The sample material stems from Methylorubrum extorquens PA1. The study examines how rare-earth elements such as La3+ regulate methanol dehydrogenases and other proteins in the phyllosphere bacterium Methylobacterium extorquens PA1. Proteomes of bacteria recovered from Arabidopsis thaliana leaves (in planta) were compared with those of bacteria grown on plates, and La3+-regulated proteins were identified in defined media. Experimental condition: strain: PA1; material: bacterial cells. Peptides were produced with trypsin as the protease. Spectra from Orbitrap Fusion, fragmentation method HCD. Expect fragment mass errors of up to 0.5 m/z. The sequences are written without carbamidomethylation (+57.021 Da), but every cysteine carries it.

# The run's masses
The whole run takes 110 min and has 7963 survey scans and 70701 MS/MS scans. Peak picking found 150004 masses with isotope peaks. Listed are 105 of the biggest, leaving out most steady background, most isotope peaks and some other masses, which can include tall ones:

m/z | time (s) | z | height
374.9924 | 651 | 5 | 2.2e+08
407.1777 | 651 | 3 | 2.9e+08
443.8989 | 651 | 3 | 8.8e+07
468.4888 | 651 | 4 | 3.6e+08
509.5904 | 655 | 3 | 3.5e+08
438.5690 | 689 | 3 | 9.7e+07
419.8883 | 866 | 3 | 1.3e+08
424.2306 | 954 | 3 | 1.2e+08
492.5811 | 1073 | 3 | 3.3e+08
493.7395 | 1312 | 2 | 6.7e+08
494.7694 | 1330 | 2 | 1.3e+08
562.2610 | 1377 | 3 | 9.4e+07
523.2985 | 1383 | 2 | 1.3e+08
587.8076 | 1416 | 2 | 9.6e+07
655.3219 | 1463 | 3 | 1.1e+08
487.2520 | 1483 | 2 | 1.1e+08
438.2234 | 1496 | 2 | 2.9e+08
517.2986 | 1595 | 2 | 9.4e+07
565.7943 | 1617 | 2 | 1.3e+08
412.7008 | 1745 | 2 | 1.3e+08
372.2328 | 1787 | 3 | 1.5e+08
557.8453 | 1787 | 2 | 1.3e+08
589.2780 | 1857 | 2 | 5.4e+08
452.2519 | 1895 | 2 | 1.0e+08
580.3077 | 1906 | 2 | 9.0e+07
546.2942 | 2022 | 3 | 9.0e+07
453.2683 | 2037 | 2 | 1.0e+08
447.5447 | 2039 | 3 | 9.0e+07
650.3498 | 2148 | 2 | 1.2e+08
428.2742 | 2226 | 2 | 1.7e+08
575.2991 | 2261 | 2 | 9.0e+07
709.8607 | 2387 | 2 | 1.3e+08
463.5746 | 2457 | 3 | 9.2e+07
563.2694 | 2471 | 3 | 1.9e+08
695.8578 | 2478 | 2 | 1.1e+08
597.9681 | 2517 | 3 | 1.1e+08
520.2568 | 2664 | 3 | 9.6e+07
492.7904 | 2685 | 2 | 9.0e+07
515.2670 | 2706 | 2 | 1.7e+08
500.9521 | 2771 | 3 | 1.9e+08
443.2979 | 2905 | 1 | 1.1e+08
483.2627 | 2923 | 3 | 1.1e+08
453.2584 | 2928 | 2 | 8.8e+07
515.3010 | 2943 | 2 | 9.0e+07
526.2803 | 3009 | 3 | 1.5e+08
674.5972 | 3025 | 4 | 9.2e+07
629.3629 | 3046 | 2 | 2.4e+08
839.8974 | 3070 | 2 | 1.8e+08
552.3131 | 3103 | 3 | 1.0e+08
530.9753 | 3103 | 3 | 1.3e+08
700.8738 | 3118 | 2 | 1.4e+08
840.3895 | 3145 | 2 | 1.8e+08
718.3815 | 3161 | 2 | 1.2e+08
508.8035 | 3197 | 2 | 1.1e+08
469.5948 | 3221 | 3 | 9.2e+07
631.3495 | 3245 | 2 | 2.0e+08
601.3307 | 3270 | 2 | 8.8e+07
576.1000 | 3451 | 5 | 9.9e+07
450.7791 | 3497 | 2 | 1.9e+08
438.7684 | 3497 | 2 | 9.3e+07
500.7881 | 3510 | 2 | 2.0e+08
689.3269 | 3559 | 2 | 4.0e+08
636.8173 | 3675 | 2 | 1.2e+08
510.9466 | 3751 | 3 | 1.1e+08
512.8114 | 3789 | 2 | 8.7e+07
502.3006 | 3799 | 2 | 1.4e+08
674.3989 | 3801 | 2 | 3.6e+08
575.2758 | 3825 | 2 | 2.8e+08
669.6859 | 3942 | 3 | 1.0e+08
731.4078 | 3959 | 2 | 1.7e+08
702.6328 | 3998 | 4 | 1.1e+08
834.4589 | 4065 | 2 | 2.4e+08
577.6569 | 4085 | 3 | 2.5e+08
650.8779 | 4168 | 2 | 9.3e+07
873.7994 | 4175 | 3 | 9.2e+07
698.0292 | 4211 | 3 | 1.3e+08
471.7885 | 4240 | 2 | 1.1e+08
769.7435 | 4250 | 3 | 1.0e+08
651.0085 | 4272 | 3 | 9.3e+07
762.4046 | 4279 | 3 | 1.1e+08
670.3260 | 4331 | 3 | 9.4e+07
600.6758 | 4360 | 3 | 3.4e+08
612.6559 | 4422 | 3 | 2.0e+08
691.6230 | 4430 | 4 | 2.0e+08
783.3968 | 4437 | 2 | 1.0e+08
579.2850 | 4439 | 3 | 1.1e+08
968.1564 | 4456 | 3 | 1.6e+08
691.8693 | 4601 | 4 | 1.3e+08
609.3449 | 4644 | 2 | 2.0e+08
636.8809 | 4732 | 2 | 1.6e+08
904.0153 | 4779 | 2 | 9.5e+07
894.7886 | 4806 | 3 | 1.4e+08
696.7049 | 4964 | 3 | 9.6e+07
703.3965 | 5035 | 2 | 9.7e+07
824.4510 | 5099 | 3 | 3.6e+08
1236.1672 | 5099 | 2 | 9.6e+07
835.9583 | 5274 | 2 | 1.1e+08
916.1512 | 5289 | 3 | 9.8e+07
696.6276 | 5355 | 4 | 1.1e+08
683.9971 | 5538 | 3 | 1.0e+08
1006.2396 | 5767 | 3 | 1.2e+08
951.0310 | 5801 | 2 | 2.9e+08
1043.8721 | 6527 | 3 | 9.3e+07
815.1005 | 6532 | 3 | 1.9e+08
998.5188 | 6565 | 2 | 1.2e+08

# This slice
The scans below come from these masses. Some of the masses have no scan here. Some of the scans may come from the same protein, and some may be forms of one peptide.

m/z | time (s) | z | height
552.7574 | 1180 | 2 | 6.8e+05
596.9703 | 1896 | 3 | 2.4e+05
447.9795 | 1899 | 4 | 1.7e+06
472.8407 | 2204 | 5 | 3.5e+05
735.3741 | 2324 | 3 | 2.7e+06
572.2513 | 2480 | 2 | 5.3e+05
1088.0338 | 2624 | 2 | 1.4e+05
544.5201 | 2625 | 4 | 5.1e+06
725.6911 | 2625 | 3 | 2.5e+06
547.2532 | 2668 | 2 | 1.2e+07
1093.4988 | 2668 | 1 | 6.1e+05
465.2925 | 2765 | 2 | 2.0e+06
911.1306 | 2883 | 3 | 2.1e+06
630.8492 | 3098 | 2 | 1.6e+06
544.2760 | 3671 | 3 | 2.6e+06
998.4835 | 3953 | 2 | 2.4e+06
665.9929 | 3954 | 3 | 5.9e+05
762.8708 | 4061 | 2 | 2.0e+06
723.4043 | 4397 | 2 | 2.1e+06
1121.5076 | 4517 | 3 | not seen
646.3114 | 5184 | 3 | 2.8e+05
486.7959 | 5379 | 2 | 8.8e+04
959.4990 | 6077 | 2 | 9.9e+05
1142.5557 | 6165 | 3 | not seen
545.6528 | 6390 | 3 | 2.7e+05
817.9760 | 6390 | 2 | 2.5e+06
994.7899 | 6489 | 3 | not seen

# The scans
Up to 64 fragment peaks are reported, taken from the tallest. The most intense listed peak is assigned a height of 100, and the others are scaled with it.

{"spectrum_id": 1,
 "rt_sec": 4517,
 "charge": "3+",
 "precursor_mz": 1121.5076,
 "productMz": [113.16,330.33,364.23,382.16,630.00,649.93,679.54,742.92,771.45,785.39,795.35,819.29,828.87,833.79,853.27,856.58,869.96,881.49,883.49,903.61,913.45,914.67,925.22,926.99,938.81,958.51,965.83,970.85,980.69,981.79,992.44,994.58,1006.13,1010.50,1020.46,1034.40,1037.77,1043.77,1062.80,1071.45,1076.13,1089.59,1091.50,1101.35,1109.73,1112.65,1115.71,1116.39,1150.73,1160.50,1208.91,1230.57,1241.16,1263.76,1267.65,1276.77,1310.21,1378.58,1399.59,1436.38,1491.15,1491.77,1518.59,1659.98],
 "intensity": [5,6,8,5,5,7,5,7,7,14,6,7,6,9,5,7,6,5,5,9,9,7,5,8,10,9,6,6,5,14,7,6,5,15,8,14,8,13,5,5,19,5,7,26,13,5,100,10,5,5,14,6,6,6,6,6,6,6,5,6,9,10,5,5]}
Match: no peptide assigned

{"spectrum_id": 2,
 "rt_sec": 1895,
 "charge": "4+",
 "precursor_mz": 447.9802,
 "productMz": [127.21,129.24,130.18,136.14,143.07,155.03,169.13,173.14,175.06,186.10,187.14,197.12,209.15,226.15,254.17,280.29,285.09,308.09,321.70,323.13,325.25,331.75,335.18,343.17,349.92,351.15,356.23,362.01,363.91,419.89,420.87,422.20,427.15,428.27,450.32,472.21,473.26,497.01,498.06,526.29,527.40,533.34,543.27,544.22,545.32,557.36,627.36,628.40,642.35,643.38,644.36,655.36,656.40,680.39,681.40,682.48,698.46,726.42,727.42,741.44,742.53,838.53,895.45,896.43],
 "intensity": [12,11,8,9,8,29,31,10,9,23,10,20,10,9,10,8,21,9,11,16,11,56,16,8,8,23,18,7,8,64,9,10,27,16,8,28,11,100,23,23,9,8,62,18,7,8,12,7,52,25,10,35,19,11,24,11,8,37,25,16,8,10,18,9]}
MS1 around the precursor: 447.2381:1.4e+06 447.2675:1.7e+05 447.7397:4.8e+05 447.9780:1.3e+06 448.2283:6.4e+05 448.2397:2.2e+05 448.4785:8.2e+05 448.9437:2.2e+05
Match: FHAAVEAAPGPVVAHCR 99%
Identified fragments: 143.07 -> b(2)(2+); 175.06 -> y(1); 285.09 -> b(2); 321.70 -> y(5)(2+); 331.75 -> y(9)(3+); 335.18 -> y(2); 356.23 -> b(3); 363.91 -> b(7)(2+); 419.89 -> y(7)(2+); 422.20 -> y(12)(3+); 427.15 -> b(4); 472.21 -> y(3); 473.26 -> y(3) isotope; 497.01 -> y(9)(2+); 526.29 -> b(5); 527.40 -> b(5) isotope; 543.27 -> y(4); 544.22 -> y(4) isotope; 627.36 -> a(6); 642.35 -> y(5); 643.38 -> y(5) isotope; 655.36 -> b(6); 656.40 -> b(6) isotope; 698.46 -> a(7); 726.42 -> b(7); 741.44 -> y(6); 742.53 -> y(6) isotope; 838.53 -> y(7); 895.45 -> y(8); 896.43 -> y(8) isotope

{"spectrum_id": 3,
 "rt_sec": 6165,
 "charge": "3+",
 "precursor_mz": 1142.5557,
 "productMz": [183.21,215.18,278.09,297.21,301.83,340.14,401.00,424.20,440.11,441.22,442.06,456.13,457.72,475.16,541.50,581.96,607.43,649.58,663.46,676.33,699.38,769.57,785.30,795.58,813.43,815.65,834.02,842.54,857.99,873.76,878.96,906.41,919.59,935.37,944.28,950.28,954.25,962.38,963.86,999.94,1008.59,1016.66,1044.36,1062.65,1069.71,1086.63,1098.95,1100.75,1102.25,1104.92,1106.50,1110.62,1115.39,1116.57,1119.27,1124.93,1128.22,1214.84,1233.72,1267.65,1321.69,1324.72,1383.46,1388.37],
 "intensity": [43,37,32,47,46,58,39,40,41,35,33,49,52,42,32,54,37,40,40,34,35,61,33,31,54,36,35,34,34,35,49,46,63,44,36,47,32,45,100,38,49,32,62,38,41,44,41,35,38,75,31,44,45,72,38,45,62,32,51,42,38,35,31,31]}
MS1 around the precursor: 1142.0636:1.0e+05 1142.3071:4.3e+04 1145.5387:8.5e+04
Match: unidentified

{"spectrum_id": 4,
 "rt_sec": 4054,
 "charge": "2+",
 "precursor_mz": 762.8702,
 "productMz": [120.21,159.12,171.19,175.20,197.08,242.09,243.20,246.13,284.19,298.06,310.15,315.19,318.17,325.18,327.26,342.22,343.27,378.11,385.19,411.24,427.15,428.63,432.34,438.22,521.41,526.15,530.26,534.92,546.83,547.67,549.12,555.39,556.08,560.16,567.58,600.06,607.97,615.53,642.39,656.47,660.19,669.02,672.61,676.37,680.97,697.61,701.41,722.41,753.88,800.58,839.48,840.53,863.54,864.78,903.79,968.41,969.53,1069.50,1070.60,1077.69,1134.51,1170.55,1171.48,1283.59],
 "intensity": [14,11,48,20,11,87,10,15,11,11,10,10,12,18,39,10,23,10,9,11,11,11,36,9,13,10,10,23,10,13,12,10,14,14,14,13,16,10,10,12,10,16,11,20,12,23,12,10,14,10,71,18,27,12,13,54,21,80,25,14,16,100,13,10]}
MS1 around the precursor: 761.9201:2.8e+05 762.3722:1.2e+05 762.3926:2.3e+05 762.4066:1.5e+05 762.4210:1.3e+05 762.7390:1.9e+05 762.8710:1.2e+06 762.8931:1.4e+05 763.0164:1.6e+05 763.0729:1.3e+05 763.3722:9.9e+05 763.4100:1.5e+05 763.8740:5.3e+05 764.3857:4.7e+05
Match: LGALTTEYEDWAR 99%
Identified fragments: 159.12 -> imm. W; 171.19 -> b(2); 175.20 -> y(1); 242.09 -> b(3); 246.13 -> y(2); 327.26 -> a(4); 432.34 -> y(3); 438.22 -> b(5)-H2O; 530.26 -> y(4)-NH3; 642.39 -> y(10)(2+); 676.37 -> y(5); 753.88 -> parent-H2O(2+); 839.48 -> y(6); 840.53 -> y(6) isotope; 968.41 -> y(7); 969.53 -> y(7) isotope; 1069.50 -> y(8); 1070.60 -> y(8) isotope; 1170.55 -> y(9); 1171.48 -> y(9) isotope; 1283.59 -> y(10)

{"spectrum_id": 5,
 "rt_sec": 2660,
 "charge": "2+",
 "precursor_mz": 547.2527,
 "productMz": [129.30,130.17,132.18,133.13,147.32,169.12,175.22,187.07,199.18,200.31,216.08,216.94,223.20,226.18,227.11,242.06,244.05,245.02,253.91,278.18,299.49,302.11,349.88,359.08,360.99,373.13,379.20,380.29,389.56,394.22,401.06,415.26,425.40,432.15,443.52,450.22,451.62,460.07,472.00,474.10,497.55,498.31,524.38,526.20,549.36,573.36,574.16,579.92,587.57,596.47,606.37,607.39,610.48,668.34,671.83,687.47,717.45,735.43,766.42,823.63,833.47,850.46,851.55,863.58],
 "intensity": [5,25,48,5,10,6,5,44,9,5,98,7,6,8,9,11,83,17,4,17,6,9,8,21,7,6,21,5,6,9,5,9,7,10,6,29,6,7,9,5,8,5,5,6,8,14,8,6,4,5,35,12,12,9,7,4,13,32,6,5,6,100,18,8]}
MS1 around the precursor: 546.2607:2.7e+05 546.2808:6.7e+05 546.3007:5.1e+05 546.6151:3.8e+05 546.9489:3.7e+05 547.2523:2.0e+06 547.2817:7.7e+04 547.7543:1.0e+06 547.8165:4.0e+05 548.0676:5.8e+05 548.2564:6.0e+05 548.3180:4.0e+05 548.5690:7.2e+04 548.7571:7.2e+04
Match: GWDEGVATMK 99%
Identified fragments: 130.17 -> y(1)-NH3; 216.08 -> a(2); 226.18 -> b(2)-H2O; 227.11 -> b(2)-NH3; 244.05 -> b(2); 278.18 -> y(2); 359.08 -> b(3); 379.20 -> y(3); 380.29 -> y(3) isotope; 450.22 -> y(4); 549.36 -> y(5); 606.37 -> y(6); 607.39 -> y(6) isotope; 717.45 -> y(7)-H2O; 735.43 -> y(7); 833.47 -> y(8)-NH3; 850.46 -> y(8); 851.55 -> y(8) isotope

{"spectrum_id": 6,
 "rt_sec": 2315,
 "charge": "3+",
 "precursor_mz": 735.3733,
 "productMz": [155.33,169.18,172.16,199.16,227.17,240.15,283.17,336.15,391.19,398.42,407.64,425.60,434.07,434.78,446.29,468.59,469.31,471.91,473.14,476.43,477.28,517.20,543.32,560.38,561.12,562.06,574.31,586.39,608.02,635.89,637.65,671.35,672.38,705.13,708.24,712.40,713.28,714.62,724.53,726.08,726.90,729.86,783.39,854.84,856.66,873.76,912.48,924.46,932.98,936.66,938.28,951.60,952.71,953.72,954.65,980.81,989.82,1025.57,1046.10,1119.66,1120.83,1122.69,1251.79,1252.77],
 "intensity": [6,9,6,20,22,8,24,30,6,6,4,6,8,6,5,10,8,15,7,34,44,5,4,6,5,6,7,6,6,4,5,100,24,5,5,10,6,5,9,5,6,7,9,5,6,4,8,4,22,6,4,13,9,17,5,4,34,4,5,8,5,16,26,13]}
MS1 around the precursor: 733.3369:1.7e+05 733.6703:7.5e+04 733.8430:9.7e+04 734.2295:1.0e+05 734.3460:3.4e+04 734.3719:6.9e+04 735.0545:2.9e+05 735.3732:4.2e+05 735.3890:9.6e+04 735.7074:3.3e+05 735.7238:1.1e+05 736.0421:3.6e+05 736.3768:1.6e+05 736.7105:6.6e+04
Match: LLINNRPDGEEPGQPGAAAER 99%
Identified fragments: 199.16 -> a(2); 227.17 -> b(2); 336.15 -> y(7)(2+); 446.29 -> y(4); 468.59 -> y(10)-H2O(2+) or b(8)(2+); 477.28 -> y(10)(2+); 517.20 -> y(5); 562.06 -> b(10)(2+); 574.31 -> y(6); 671.35 -> y(7); 672.38 -> y(7) isotope; 724.53 -> b(6); 856.66 -> y(9); 932.98 -> y(18)(2+); 936.66 -> b(8); 953.72 -> y(10); 954.65 -> y(10) isotope; 989.82 -> y(19)(2+); 1046.10 -> y(20)(2+); 1122.69 -> b(10); 1251.79 -> b(11); 1252.77 -> b(11) isotope

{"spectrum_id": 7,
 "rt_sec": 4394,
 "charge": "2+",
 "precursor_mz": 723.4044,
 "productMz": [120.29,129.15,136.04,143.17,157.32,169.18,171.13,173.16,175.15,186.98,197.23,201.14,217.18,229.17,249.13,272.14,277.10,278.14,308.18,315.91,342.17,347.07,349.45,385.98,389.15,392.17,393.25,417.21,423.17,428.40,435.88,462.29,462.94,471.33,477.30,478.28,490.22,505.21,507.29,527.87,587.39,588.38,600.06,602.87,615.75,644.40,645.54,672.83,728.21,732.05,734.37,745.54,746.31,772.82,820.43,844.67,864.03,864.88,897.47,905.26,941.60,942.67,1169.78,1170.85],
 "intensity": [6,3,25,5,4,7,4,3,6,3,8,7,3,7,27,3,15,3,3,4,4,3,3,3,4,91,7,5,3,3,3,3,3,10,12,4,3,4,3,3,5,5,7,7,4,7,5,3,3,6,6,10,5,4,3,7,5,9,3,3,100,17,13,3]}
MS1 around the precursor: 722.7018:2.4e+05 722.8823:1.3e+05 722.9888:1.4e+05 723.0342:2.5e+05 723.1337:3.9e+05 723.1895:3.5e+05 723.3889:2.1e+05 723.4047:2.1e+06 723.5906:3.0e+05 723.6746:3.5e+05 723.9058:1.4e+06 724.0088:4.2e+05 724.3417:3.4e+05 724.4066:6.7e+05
Match: YLDLPVTGPTLTR 99%
Identified fragments: 175.15 -> y(1); 249.13 -> a(2); 277.10 -> b(2); 389.15 -> y(3); 392.17 -> b(3); 393.25 -> b(3) isotope; 471.33 -> y(9)(2+); 477.30 -> a(4); 490.22 -> y(4); 505.21 -> b(4); 527.87 -> y(10)(2+); 587.39 -> y(5); 644.40 -> y(6); 745.54 -> y(7); 844.67 -> y(8); 941.60 -> y(9); 942.67 -> y(9) isotope; 1169.78 -> y(11); 1170.85 -> y(11) isotope

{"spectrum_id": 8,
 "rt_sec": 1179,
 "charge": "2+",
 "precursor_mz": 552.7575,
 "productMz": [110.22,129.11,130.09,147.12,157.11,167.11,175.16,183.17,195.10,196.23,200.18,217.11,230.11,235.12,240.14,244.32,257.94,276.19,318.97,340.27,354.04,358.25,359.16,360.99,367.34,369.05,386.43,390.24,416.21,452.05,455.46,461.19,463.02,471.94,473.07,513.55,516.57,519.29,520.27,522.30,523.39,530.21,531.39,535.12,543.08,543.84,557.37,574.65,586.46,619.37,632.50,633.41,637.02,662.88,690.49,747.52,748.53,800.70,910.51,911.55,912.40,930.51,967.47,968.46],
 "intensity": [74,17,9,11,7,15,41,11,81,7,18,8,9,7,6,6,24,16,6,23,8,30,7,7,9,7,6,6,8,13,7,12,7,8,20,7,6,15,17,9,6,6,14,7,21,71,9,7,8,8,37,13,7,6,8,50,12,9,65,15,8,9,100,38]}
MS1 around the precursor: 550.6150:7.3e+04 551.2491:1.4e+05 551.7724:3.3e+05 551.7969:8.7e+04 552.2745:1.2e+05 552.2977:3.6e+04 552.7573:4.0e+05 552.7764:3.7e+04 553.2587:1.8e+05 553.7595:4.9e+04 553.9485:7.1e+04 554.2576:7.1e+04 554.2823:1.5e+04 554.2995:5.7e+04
Match: HGYDLSGAER 99%
Identified fragments: 157.11 -> y(1)-H2O; 167.11 -> a(2); 175.16 -> y(1); 195.10 -> b(2); 340.27 -> b(3)-H2O; 358.25 -> b(3) or y(3)-NH3; 473.07 -> b(4); 519.29 -> y(5); 543.84 -> parent-H2O(2+); 632.50 -> y(6); 633.41 -> y(6) isotope; 747.52 -> y(7); 748.53 -> y(7) isotope; 910.51 -> y(8); 911.55 -> y(8) isotope; 930.51 -> b(9); 967.47 -> y(9); 968.46 -> y(9) isotope

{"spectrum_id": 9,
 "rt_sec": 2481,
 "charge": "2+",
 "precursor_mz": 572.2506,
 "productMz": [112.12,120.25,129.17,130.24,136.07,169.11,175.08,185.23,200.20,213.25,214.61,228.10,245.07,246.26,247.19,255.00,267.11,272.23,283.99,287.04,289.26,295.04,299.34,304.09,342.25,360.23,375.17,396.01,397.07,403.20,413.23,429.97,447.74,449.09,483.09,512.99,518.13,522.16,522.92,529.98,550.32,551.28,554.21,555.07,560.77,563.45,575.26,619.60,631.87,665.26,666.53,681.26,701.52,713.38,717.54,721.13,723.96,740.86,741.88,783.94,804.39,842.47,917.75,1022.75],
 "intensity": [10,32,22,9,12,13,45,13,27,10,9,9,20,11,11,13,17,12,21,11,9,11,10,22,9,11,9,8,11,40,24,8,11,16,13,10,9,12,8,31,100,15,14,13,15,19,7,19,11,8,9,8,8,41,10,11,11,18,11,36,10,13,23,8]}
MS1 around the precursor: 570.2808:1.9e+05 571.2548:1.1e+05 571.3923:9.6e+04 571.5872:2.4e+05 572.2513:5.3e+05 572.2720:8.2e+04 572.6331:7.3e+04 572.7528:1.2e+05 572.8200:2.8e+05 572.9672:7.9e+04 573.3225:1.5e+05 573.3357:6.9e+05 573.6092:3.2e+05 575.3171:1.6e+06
Match: EGDEYFVER 99%
Identified fragments: 120.25 -> imm. F; 136.07 -> imm. Y; 169.11 -> b(2)-H2O; 175.08 -> y(1); 283.99 -> b(3)-H2O; 304.09 -> y(2); 403.20 -> y(3); 550.32 -> y(4); 551.28 -> y(4) isotope; 563.45 -> parent-H2O(2+); 713.38 -> y(5); 842.47 -> y(6)

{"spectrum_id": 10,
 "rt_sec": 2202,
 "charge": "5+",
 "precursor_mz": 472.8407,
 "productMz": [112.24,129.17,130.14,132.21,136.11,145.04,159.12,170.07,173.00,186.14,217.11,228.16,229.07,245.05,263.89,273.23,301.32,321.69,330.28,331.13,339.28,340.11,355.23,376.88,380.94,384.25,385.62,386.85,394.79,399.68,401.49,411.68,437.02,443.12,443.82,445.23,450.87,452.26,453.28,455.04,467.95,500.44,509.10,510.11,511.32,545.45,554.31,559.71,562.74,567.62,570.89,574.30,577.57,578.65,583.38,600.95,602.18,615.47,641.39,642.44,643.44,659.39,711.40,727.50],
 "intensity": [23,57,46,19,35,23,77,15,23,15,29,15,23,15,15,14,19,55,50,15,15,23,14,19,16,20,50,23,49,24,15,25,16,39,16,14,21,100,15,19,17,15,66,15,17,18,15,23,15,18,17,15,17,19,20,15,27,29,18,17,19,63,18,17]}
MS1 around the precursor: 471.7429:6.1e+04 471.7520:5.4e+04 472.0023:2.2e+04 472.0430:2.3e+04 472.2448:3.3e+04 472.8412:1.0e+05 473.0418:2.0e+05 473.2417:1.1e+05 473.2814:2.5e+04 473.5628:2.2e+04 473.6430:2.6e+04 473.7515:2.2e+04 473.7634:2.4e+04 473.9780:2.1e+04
Match: SGQQVTVHYTGWLDEGGGKRGK 99%
Identified fragments: 129.17 -> y(1)-H2O; 136.11 -> imm. Y; 145.04 -> b(2); 159.12 -> imm. W; 186.14 -> y(2)-H2O; 273.23 -> b(3) or y(5)(2+); 330.28 -> y(7)(2+); 394.79 -> y(8)(2+); 452.26 -> y(9)(2+); 545.45 -> y(5); 602.18 -> y(6) or y(11)(2+); 641.39 -> y(7)-H2O; 659.39 -> y(7)

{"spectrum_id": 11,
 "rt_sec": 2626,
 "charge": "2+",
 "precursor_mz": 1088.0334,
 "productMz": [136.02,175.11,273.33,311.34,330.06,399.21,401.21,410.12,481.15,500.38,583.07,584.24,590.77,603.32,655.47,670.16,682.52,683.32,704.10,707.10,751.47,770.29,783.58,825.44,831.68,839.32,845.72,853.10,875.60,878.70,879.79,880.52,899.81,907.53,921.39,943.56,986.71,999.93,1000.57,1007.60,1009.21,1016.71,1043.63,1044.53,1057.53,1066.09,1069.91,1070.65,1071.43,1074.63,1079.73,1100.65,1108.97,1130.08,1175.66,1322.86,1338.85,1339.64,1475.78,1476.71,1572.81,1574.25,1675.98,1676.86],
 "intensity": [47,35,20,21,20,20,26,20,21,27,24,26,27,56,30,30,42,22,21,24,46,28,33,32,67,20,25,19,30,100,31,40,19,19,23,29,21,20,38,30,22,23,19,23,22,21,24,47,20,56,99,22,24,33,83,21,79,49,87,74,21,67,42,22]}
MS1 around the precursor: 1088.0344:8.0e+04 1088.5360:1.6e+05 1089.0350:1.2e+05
Match: SGQQVTVHYTGWLDEGGGKR 99%
Identified fragments: 136.02 -> imm. Y; 175.11 -> y(1); 273.33 -> b(3); 399.21 -> y(4)-H2O; 401.21 -> b(4); 500.38 -> b(5); 584.24 -> b(6)-NH3; 603.32 -> y(6); 670.16 -> y(12)(2+); 682.52 -> b(7)-H2O; 831.68 -> y(8); 1000.57 -> b(9); 1044.53 -> y(19)(2+); 1057.53 -> y(10)-NH3; 1074.63 -> y(10); 1175.66 -> y(11); 1338.85 -> y(12); 1475.78 -> y(13); 1476.71 -> y(13) isotope; 1572.81 -> b(14); 1675.98 -> y(15); 1676.86 -> y(15) isotope

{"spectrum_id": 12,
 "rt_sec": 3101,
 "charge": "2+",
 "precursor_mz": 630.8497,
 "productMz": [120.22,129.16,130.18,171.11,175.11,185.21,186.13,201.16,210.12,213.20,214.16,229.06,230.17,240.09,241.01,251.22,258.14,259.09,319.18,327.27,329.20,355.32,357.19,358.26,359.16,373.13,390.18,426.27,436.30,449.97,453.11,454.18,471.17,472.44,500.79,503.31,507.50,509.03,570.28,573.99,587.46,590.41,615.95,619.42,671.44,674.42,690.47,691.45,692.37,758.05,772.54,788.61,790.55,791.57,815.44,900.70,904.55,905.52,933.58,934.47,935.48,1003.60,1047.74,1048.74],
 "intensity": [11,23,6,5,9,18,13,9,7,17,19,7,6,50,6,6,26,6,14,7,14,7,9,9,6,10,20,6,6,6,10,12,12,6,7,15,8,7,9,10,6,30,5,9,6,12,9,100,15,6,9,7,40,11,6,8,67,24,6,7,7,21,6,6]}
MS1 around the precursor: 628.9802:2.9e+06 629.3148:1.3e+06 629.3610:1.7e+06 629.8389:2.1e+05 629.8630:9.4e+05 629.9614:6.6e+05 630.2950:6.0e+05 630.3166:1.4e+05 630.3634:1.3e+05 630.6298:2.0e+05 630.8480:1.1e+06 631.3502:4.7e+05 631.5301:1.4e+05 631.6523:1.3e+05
Match: GSIVNVTSIAGSR 99%
Identified fragments: 175.11 -> y(1); 240.09 -> b(3)-H2O; 258.14 -> b(3); 319.18 -> y(3); 329.20 -> a(4); 357.19 -> b(4); 373.13 -> y(4)-NH3; 390.18 -> y(4); 454.18 -> b(5)-NH3; 471.17 -> b(5); 503.31 -> y(5); 570.28 -> b(6); 590.41 -> y(6); 671.44 -> b(7); 674.42 -> y(7)-NH3; 691.45 -> y(7); 692.37 -> y(7) isotope; 772.54 -> y(8)-H2O; 790.55 -> y(8); 791.57 -> y(8) isotope; 904.55 -> y(9); 905.52 -> y(9) isotope; 1003.60 -> y(10)

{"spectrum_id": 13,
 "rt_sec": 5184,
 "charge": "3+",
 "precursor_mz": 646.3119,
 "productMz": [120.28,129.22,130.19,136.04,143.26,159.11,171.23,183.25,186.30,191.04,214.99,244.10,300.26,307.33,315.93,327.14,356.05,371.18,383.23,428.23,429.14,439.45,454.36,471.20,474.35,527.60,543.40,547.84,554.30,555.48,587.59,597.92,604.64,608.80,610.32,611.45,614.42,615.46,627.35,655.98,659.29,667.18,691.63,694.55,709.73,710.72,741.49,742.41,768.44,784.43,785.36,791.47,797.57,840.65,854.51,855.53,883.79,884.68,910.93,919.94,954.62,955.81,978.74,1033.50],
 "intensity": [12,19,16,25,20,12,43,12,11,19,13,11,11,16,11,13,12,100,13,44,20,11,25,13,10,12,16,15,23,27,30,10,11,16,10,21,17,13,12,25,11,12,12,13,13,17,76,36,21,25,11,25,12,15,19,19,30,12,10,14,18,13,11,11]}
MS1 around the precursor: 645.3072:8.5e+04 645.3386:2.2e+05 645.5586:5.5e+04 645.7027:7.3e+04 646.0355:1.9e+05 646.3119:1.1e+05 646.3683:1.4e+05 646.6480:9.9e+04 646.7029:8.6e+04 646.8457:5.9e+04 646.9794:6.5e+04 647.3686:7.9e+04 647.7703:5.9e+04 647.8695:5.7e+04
Match: not identified

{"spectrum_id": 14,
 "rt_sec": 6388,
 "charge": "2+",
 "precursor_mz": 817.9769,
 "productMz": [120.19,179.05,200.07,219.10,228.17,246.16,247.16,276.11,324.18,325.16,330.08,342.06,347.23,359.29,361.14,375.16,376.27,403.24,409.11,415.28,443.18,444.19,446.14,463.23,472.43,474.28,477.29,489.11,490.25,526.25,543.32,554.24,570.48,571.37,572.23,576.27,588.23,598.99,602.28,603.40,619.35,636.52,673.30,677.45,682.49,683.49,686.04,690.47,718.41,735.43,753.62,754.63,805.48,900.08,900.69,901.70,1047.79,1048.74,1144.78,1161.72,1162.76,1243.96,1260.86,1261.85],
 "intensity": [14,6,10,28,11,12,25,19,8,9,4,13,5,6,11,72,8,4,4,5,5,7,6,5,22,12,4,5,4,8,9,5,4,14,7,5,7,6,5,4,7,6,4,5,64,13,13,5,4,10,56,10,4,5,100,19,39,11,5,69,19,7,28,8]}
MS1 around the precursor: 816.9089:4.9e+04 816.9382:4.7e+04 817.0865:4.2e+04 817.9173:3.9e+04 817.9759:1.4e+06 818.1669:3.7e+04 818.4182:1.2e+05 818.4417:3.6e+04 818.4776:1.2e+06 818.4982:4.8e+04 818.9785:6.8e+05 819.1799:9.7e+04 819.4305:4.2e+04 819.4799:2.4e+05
Match: VFQVNFFAPILLAR 99%
Identified fragments: 120.19 -> imm. F; 219.10 -> a(2); 228.17 -> y(2)-H2O; 246.16 -> y(2); 247.16 -> b(2); 347.23 -> a(3); 359.29 -> y(3); 375.16 -> b(3); 376.27 -> b(3) isotope; 472.43 -> y(4); 474.28 -> b(4); 570.48 -> b(5)-H2O; 571.37 -> b(5)-NH3; 572.23 -> b(5)-NH3 isotope; 588.23 -> b(5); 682.49 -> y(6); 683.49 -> y(6) isotope; 718.41 -> b(6)-NH3; 735.43 -> b(6); 753.62 -> y(7); 754.63 -> y(7) isotope; 900.69 -> y(8); 901.70 -> y(8) isotope; 1047.79 -> y(9); 1048.74 -> y(9) isotope; 1144.78 -> y(10)-NH3; 1161.72 -> y(10); 1162.76 -> y(10) isotope; 1260.86 -> y(11); 1261.85 -> y(11) isotope

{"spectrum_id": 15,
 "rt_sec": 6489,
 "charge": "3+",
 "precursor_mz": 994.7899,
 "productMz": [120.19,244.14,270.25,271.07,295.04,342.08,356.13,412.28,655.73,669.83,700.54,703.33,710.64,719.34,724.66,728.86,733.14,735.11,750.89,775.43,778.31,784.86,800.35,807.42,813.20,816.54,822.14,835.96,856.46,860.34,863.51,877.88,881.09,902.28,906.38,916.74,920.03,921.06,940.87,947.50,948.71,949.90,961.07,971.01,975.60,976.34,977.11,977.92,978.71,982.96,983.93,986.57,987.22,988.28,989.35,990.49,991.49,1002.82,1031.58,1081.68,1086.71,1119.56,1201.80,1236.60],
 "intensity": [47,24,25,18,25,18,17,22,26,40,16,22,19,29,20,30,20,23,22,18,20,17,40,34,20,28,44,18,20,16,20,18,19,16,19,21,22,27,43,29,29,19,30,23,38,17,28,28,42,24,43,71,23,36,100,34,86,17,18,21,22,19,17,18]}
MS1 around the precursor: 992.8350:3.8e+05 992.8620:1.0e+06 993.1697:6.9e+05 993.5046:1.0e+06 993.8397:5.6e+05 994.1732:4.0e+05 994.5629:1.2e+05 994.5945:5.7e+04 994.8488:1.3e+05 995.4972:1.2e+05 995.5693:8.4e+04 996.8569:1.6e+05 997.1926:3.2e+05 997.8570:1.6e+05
Match: no confident match

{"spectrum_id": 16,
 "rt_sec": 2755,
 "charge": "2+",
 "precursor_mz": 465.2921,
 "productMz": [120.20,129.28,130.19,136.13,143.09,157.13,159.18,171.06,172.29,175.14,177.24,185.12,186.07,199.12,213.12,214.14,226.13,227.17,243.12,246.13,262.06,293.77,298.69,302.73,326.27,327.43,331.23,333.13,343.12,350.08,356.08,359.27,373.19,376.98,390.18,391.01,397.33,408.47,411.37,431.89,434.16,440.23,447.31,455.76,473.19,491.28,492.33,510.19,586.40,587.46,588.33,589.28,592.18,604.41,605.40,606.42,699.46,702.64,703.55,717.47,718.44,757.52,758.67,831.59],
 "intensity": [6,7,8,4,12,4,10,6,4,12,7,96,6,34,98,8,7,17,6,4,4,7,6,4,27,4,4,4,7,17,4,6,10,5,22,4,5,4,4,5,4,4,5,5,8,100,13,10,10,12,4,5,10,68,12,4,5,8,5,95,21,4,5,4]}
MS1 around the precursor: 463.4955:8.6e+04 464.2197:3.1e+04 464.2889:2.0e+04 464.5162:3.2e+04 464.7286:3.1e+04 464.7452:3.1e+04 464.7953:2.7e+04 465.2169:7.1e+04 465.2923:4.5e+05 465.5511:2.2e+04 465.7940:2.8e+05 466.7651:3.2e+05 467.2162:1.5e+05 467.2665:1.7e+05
Match: VLLLTGASR 99%
Identified fragments: 157.13 -> y(1)-H2O; 175.14 -> y(1); 185.12 -> a(2); 213.12 -> b(2); 246.13 -> y(5)(2+); 302.73 -> y(6)(2+); 326.27 -> b(3); 333.13 -> y(3); 359.27 -> y(7)(2+); 373.19 -> y(4)-NH3; 390.18 -> y(4); 391.01 -> y(4) isotope; 411.37 -> a(4); 473.19 -> y(5)-H2O; 491.28 -> y(5); 492.33 -> y(5) isotope; 586.40 -> y(6)-H2O; 604.41 -> y(6); 605.40 -> y(6) isotope; 699.46 -> y(7)-H2O; 717.47 -> y(7); 718.44 -> y(7) isotope

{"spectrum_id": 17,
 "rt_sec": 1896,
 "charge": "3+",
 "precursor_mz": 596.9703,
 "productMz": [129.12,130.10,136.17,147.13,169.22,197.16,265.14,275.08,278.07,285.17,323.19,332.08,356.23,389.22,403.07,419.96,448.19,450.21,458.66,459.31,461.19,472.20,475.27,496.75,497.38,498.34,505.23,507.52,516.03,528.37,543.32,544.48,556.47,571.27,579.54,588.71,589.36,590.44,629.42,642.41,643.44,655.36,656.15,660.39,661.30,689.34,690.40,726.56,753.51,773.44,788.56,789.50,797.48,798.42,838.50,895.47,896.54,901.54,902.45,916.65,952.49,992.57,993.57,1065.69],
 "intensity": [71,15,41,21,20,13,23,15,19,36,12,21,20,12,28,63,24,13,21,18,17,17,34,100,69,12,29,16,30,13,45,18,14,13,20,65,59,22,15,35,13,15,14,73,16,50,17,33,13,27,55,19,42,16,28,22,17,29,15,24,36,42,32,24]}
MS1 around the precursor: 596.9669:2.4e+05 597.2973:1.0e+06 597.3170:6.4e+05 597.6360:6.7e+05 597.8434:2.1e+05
The same neutral mass as scan 2, in a different charge state and at about the same time. Shared peaks include scan 2's b(7), y(3), y(4), y(5), y(7), y(7)(2+), y(8) and y(9)(2+).
Match: FHAAVEAAPGPVVAHCR 99%
Identified fragments: 285.17 -> b(2); 356.23 -> b(3); 419.96 -> y(7)(2+); 448.19 -> y(8)(2+) or b(9)(2+); 472.20 -> y(3); 496.75 -> y(9)(2+); 516.03 -> b(11)-H2O(2+); 543.32 -> y(4); 544.48 -> y(4) isotope; 642.41 -> y(5); 643.44 -> y(5) isotope; 655.36 -> b(6); 726.56 -> b(7); 797.48 -> b(8); 798.42 -> b(8) isotope; 838.50 -> y(7); 895.47 -> y(8); 992.57 -> y(9); 993.57 -> y(9) isotope

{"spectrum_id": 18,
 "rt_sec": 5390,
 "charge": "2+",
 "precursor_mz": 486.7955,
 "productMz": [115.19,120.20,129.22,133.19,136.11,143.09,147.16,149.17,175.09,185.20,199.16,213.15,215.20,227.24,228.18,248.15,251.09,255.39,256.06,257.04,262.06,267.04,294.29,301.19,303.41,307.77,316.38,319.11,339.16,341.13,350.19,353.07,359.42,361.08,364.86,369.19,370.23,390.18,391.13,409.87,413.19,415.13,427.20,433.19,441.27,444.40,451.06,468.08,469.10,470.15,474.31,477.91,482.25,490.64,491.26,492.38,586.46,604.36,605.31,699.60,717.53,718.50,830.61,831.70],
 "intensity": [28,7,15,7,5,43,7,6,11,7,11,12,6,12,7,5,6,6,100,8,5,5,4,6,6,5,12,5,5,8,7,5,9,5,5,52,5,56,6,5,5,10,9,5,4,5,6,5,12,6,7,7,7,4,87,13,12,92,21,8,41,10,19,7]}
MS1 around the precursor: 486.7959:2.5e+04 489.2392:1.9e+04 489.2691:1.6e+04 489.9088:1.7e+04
Against scan 16, this peptide measures about 43.01 Da heavier. Shared peaks include scan 16's y(1), y(4), y(5), y(6), y(7) and y(7)(2+). Shifted by that mass: that scan's b(2) to 256.06, b(3) to 369.19.
Match: (+43.01)-VLLLTGASR 90%
Identified fragments: 115.19 -> a(1); 143.09 -> b(1); 175.09 -> y(1); 256.06 -> b(2); 262.06 -> y(2); 359.42 -> y(7)(2+); 369.19 -> b(3); 370.23 -> b(3) isotope; 390.18 -> y(4); 391.13 -> y(4) isotope; 474.31 -> y(5)-NH3; 482.25 -> b(4); 491.26 -> y(5); 492.38 -> y(5) isotope; 604.36 -> y(6); 605.31 -> y(6) isotope; 717.53 -> y(7); 718.50 -> y(7) isotope; 830.61 -> y(8); 831.70 -> y(8) isotope

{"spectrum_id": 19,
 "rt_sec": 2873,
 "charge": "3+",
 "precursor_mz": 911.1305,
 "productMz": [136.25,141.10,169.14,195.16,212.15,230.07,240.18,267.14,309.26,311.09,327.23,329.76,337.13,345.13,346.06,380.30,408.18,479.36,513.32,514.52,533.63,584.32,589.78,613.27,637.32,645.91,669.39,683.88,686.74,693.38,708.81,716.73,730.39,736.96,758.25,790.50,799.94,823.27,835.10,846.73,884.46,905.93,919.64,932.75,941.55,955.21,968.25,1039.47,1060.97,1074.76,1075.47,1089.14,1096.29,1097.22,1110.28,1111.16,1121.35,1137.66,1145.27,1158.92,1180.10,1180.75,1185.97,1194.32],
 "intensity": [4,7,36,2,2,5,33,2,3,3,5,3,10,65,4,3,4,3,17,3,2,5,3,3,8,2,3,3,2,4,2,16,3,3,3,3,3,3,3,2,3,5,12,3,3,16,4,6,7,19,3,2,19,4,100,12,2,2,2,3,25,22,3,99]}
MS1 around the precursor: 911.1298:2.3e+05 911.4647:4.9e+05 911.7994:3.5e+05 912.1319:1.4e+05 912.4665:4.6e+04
Match: TGAPRRPGMPSFSQQPAAAPAAAPAPAAS 90%
Identified fragments: 141.10 -> b(2)-H2O; 212.15 -> b(3)-H2O; 309.26 -> b(4)-H2O; 345.13 -> y(4); 513.32 -> y(6); 514.52 -> y(6) isotope; 584.32 -> y(7); 637.32 -> y(8)-H2O or b(19)(3+); 716.73 -> b(22)(3+); 799.94 -> b(15)(2+); 919.64 -> b(18)(2+); 955.21 -> b(19)(2+); 1074.76 -> b(22)(2+); 1110.28 -> b(23)(2+); 1194.32 -> b(25)(2+)

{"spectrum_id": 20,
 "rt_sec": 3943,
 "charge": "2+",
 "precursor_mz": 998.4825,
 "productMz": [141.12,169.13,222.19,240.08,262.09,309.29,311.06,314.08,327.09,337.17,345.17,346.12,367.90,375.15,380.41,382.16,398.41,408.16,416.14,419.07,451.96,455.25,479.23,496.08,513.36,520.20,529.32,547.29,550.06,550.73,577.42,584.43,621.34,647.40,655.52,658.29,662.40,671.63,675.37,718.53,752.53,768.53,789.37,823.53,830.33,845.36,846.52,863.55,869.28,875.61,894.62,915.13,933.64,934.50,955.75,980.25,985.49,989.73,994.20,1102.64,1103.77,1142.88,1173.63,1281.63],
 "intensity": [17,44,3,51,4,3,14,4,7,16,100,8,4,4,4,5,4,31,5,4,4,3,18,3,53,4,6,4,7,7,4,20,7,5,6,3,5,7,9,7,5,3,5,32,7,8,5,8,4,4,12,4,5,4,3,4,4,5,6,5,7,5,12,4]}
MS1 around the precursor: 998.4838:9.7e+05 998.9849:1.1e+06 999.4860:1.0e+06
Compared with scan 19, the neutral mass is about 735.42 Da lighter. Recurring here: scan 19's y(4), y(6) and y(7).
Match: GMPSFSQQPAAAPAAAPAPAAS 90%
Identified fragments: 345.17 -> y(4); 513.36 -> y(6); 520.20 -> b(5); 584.43 -> y(7); 655.52 -> y(8); 823.53 -> y(10); 845.36 -> b(8)-H2O; 863.55 -> b(8); 894.62 -> y(11); 989.73 -> parent-H2O(2+); 1102.64 -> b(11); 1173.63 -> b(12)

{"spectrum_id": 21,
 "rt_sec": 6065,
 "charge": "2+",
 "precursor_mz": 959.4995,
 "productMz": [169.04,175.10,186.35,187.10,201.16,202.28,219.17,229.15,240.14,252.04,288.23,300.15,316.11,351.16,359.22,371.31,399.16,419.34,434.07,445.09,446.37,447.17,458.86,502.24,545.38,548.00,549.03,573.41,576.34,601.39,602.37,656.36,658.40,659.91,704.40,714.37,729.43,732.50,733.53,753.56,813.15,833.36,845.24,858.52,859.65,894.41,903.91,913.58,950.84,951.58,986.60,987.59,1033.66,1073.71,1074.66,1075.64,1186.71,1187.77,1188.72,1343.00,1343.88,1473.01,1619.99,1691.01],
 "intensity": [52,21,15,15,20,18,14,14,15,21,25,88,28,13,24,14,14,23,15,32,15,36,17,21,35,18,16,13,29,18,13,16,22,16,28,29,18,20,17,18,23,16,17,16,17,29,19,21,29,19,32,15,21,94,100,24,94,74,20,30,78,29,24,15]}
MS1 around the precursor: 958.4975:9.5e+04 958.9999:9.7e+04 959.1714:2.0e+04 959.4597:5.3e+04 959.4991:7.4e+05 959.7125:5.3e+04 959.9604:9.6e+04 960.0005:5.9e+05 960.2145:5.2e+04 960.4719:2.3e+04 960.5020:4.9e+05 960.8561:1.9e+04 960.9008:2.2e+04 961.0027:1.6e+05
Match: MPAFEGVLSQEALWAIR 99%
Identified fragments: 175.10 -> y(1); 201.16 -> a(2); 229.15 -> b(2); 288.23 -> y(2); 300.15 -> b(3); 359.22 -> y(3); 419.34 -> a(4); 447.17 -> b(4); 545.38 -> y(4); 576.34 -> b(5); 658.40 -> y(5); 704.40 -> a(7); 714.37 -> b(7)-H2O; 729.43 -> y(6); 732.50 -> b(7); 858.52 -> y(7); 950.84 -> parent-H2O(2+); 986.60 -> y(8); 987.59 -> y(8) isotope; 1073.71 -> y(9); 1186.71 -> y(10); 1187.77 -> y(10) isotope; 1343.00 -> y(12)

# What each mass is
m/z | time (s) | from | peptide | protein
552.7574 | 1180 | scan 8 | HGYDLSGAER | Beta-lactamase hydrolase-like protein phosphatase-like domain-containing protein (A0A2N9AVV8)
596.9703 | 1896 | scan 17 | FHAAVEAAPGPVVAHCR | Beta-lactamase hydrolase-like protein phosphatase-like domain-containing protein (A0A2N9AVV8)
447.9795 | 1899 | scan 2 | FHAAVEAAPGPVVAHCR | Beta-lactamase hydrolase-like protein phosphatase-like domain-containing protein (A0A2N9AVV8)
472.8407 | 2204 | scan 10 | SGQQVTVHYTGWLDEGGGKRGK | Peptidyl-prolyl cis-trans isomerase (B7KU82)
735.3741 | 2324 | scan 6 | LLINNRPDGEEPGQPGAAAER | Beta-lactamase hydrolase-like protein phosphatase-like domain-containing protein (A0A2N9AVV8)
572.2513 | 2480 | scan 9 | EGDEYFVER | Cytochrome c-550 PedF (A0A1S1P1L9)
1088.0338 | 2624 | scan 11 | SGQQVTVHYTGWLDEGGGKR | Peptidyl-prolyl cis-trans isomerase (B7KU82)
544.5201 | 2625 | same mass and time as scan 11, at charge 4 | SGQQVTVHYTGWLDEGGGKR | Peptidyl-prolyl cis-trans isomerase (B7KU82)
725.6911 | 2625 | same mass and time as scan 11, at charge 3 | SGQQVTVHYTGWLDEGGGKR | Peptidyl-prolyl cis-trans isomerase (B7KU82)
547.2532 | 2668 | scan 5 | GWDEGVATMK | Peptidyl-prolyl cis-trans isomerase (B7KU82)
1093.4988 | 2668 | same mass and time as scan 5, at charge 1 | GWDEGVATMK | Peptidyl-prolyl cis-trans isomerase (B7KU82)
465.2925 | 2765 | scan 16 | VLLLTGASR | fixR
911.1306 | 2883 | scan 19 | TGAPRRPGMPSFSQQPAAAPAAAPAPAAS | rpsU
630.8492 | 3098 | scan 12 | GSIVNVTSIAGSR | fixR
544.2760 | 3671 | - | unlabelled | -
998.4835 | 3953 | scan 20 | GMPSFSQQPAAAPAAAPAPAAS | rpsU
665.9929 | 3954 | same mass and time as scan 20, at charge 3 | GMPSFSQQPAAAPAAAPAPAAS | rpsU
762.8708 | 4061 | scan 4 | LGALTTEYEDWAR | fixR
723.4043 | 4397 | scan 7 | YLDLPVTGPTLTR | Beta-lactamase hydrolase-like protein phosphatase-like domain-containing protein (A0A2N9AVV8)
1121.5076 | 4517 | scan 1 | unlabelled | -
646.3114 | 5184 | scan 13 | unlabelled | -
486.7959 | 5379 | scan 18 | (+43.01)-VLLLTGASR | fixR
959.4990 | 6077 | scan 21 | MPAFEGVLSQEALWAIR | Cytochrome c-550 PedF (A0A1S1P1L9)
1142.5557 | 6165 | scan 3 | unlabelled | -
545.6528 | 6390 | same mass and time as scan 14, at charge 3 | VFQVNFFAPILLAR | fixR
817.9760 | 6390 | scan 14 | VFQVNFFAPILLAR | fixR
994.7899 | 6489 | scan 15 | unlabelled | -

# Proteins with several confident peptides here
- Scans 2, 6, 7, 8 and 17: 4 peptides of Beta-lactamase hydrolase-like protein phosphatase-like domain-containing protein (TK0001_4868, A0A2N9AVV8, Methylorubrum extorquens). These scans cover residues 34-54, 64-76, 82-98 and 129-138 of its 145 residues.
- Scans 4, 12, 14, 16 and 18: 4 peptides of Short-chain dehydrogenase/reductase SDR (fixR, A0A2N9AK72, Methylorubrum extorquens). These scans cover residues 10-18, 104-130 and 141-153 of its 250 residues.
- Scans 5, 10 and 11: 3 peptides of Peptidyl-prolyl cis-trans isomerase (Mchl_5109, B7KU82, Methylorubrum extorquens). These scans cover residues 46-67 and 91-100 of its 140 residues.
- Scans 9 and 21: 2 peptides of Cytochrome c-550 PedF (BK022_18165, A0A1S1P1L9, Methylorubrum extorquens). These scans cover residues 94-102 and 115-131 of its 140 residues.
- Scans 19 and 20: 2 peptides of Small ribosomal subunit protein bS21 (rpsU, B7KZU0, Methylorubrum extorquens). These scans cover residues 77-105 of its 105 residues.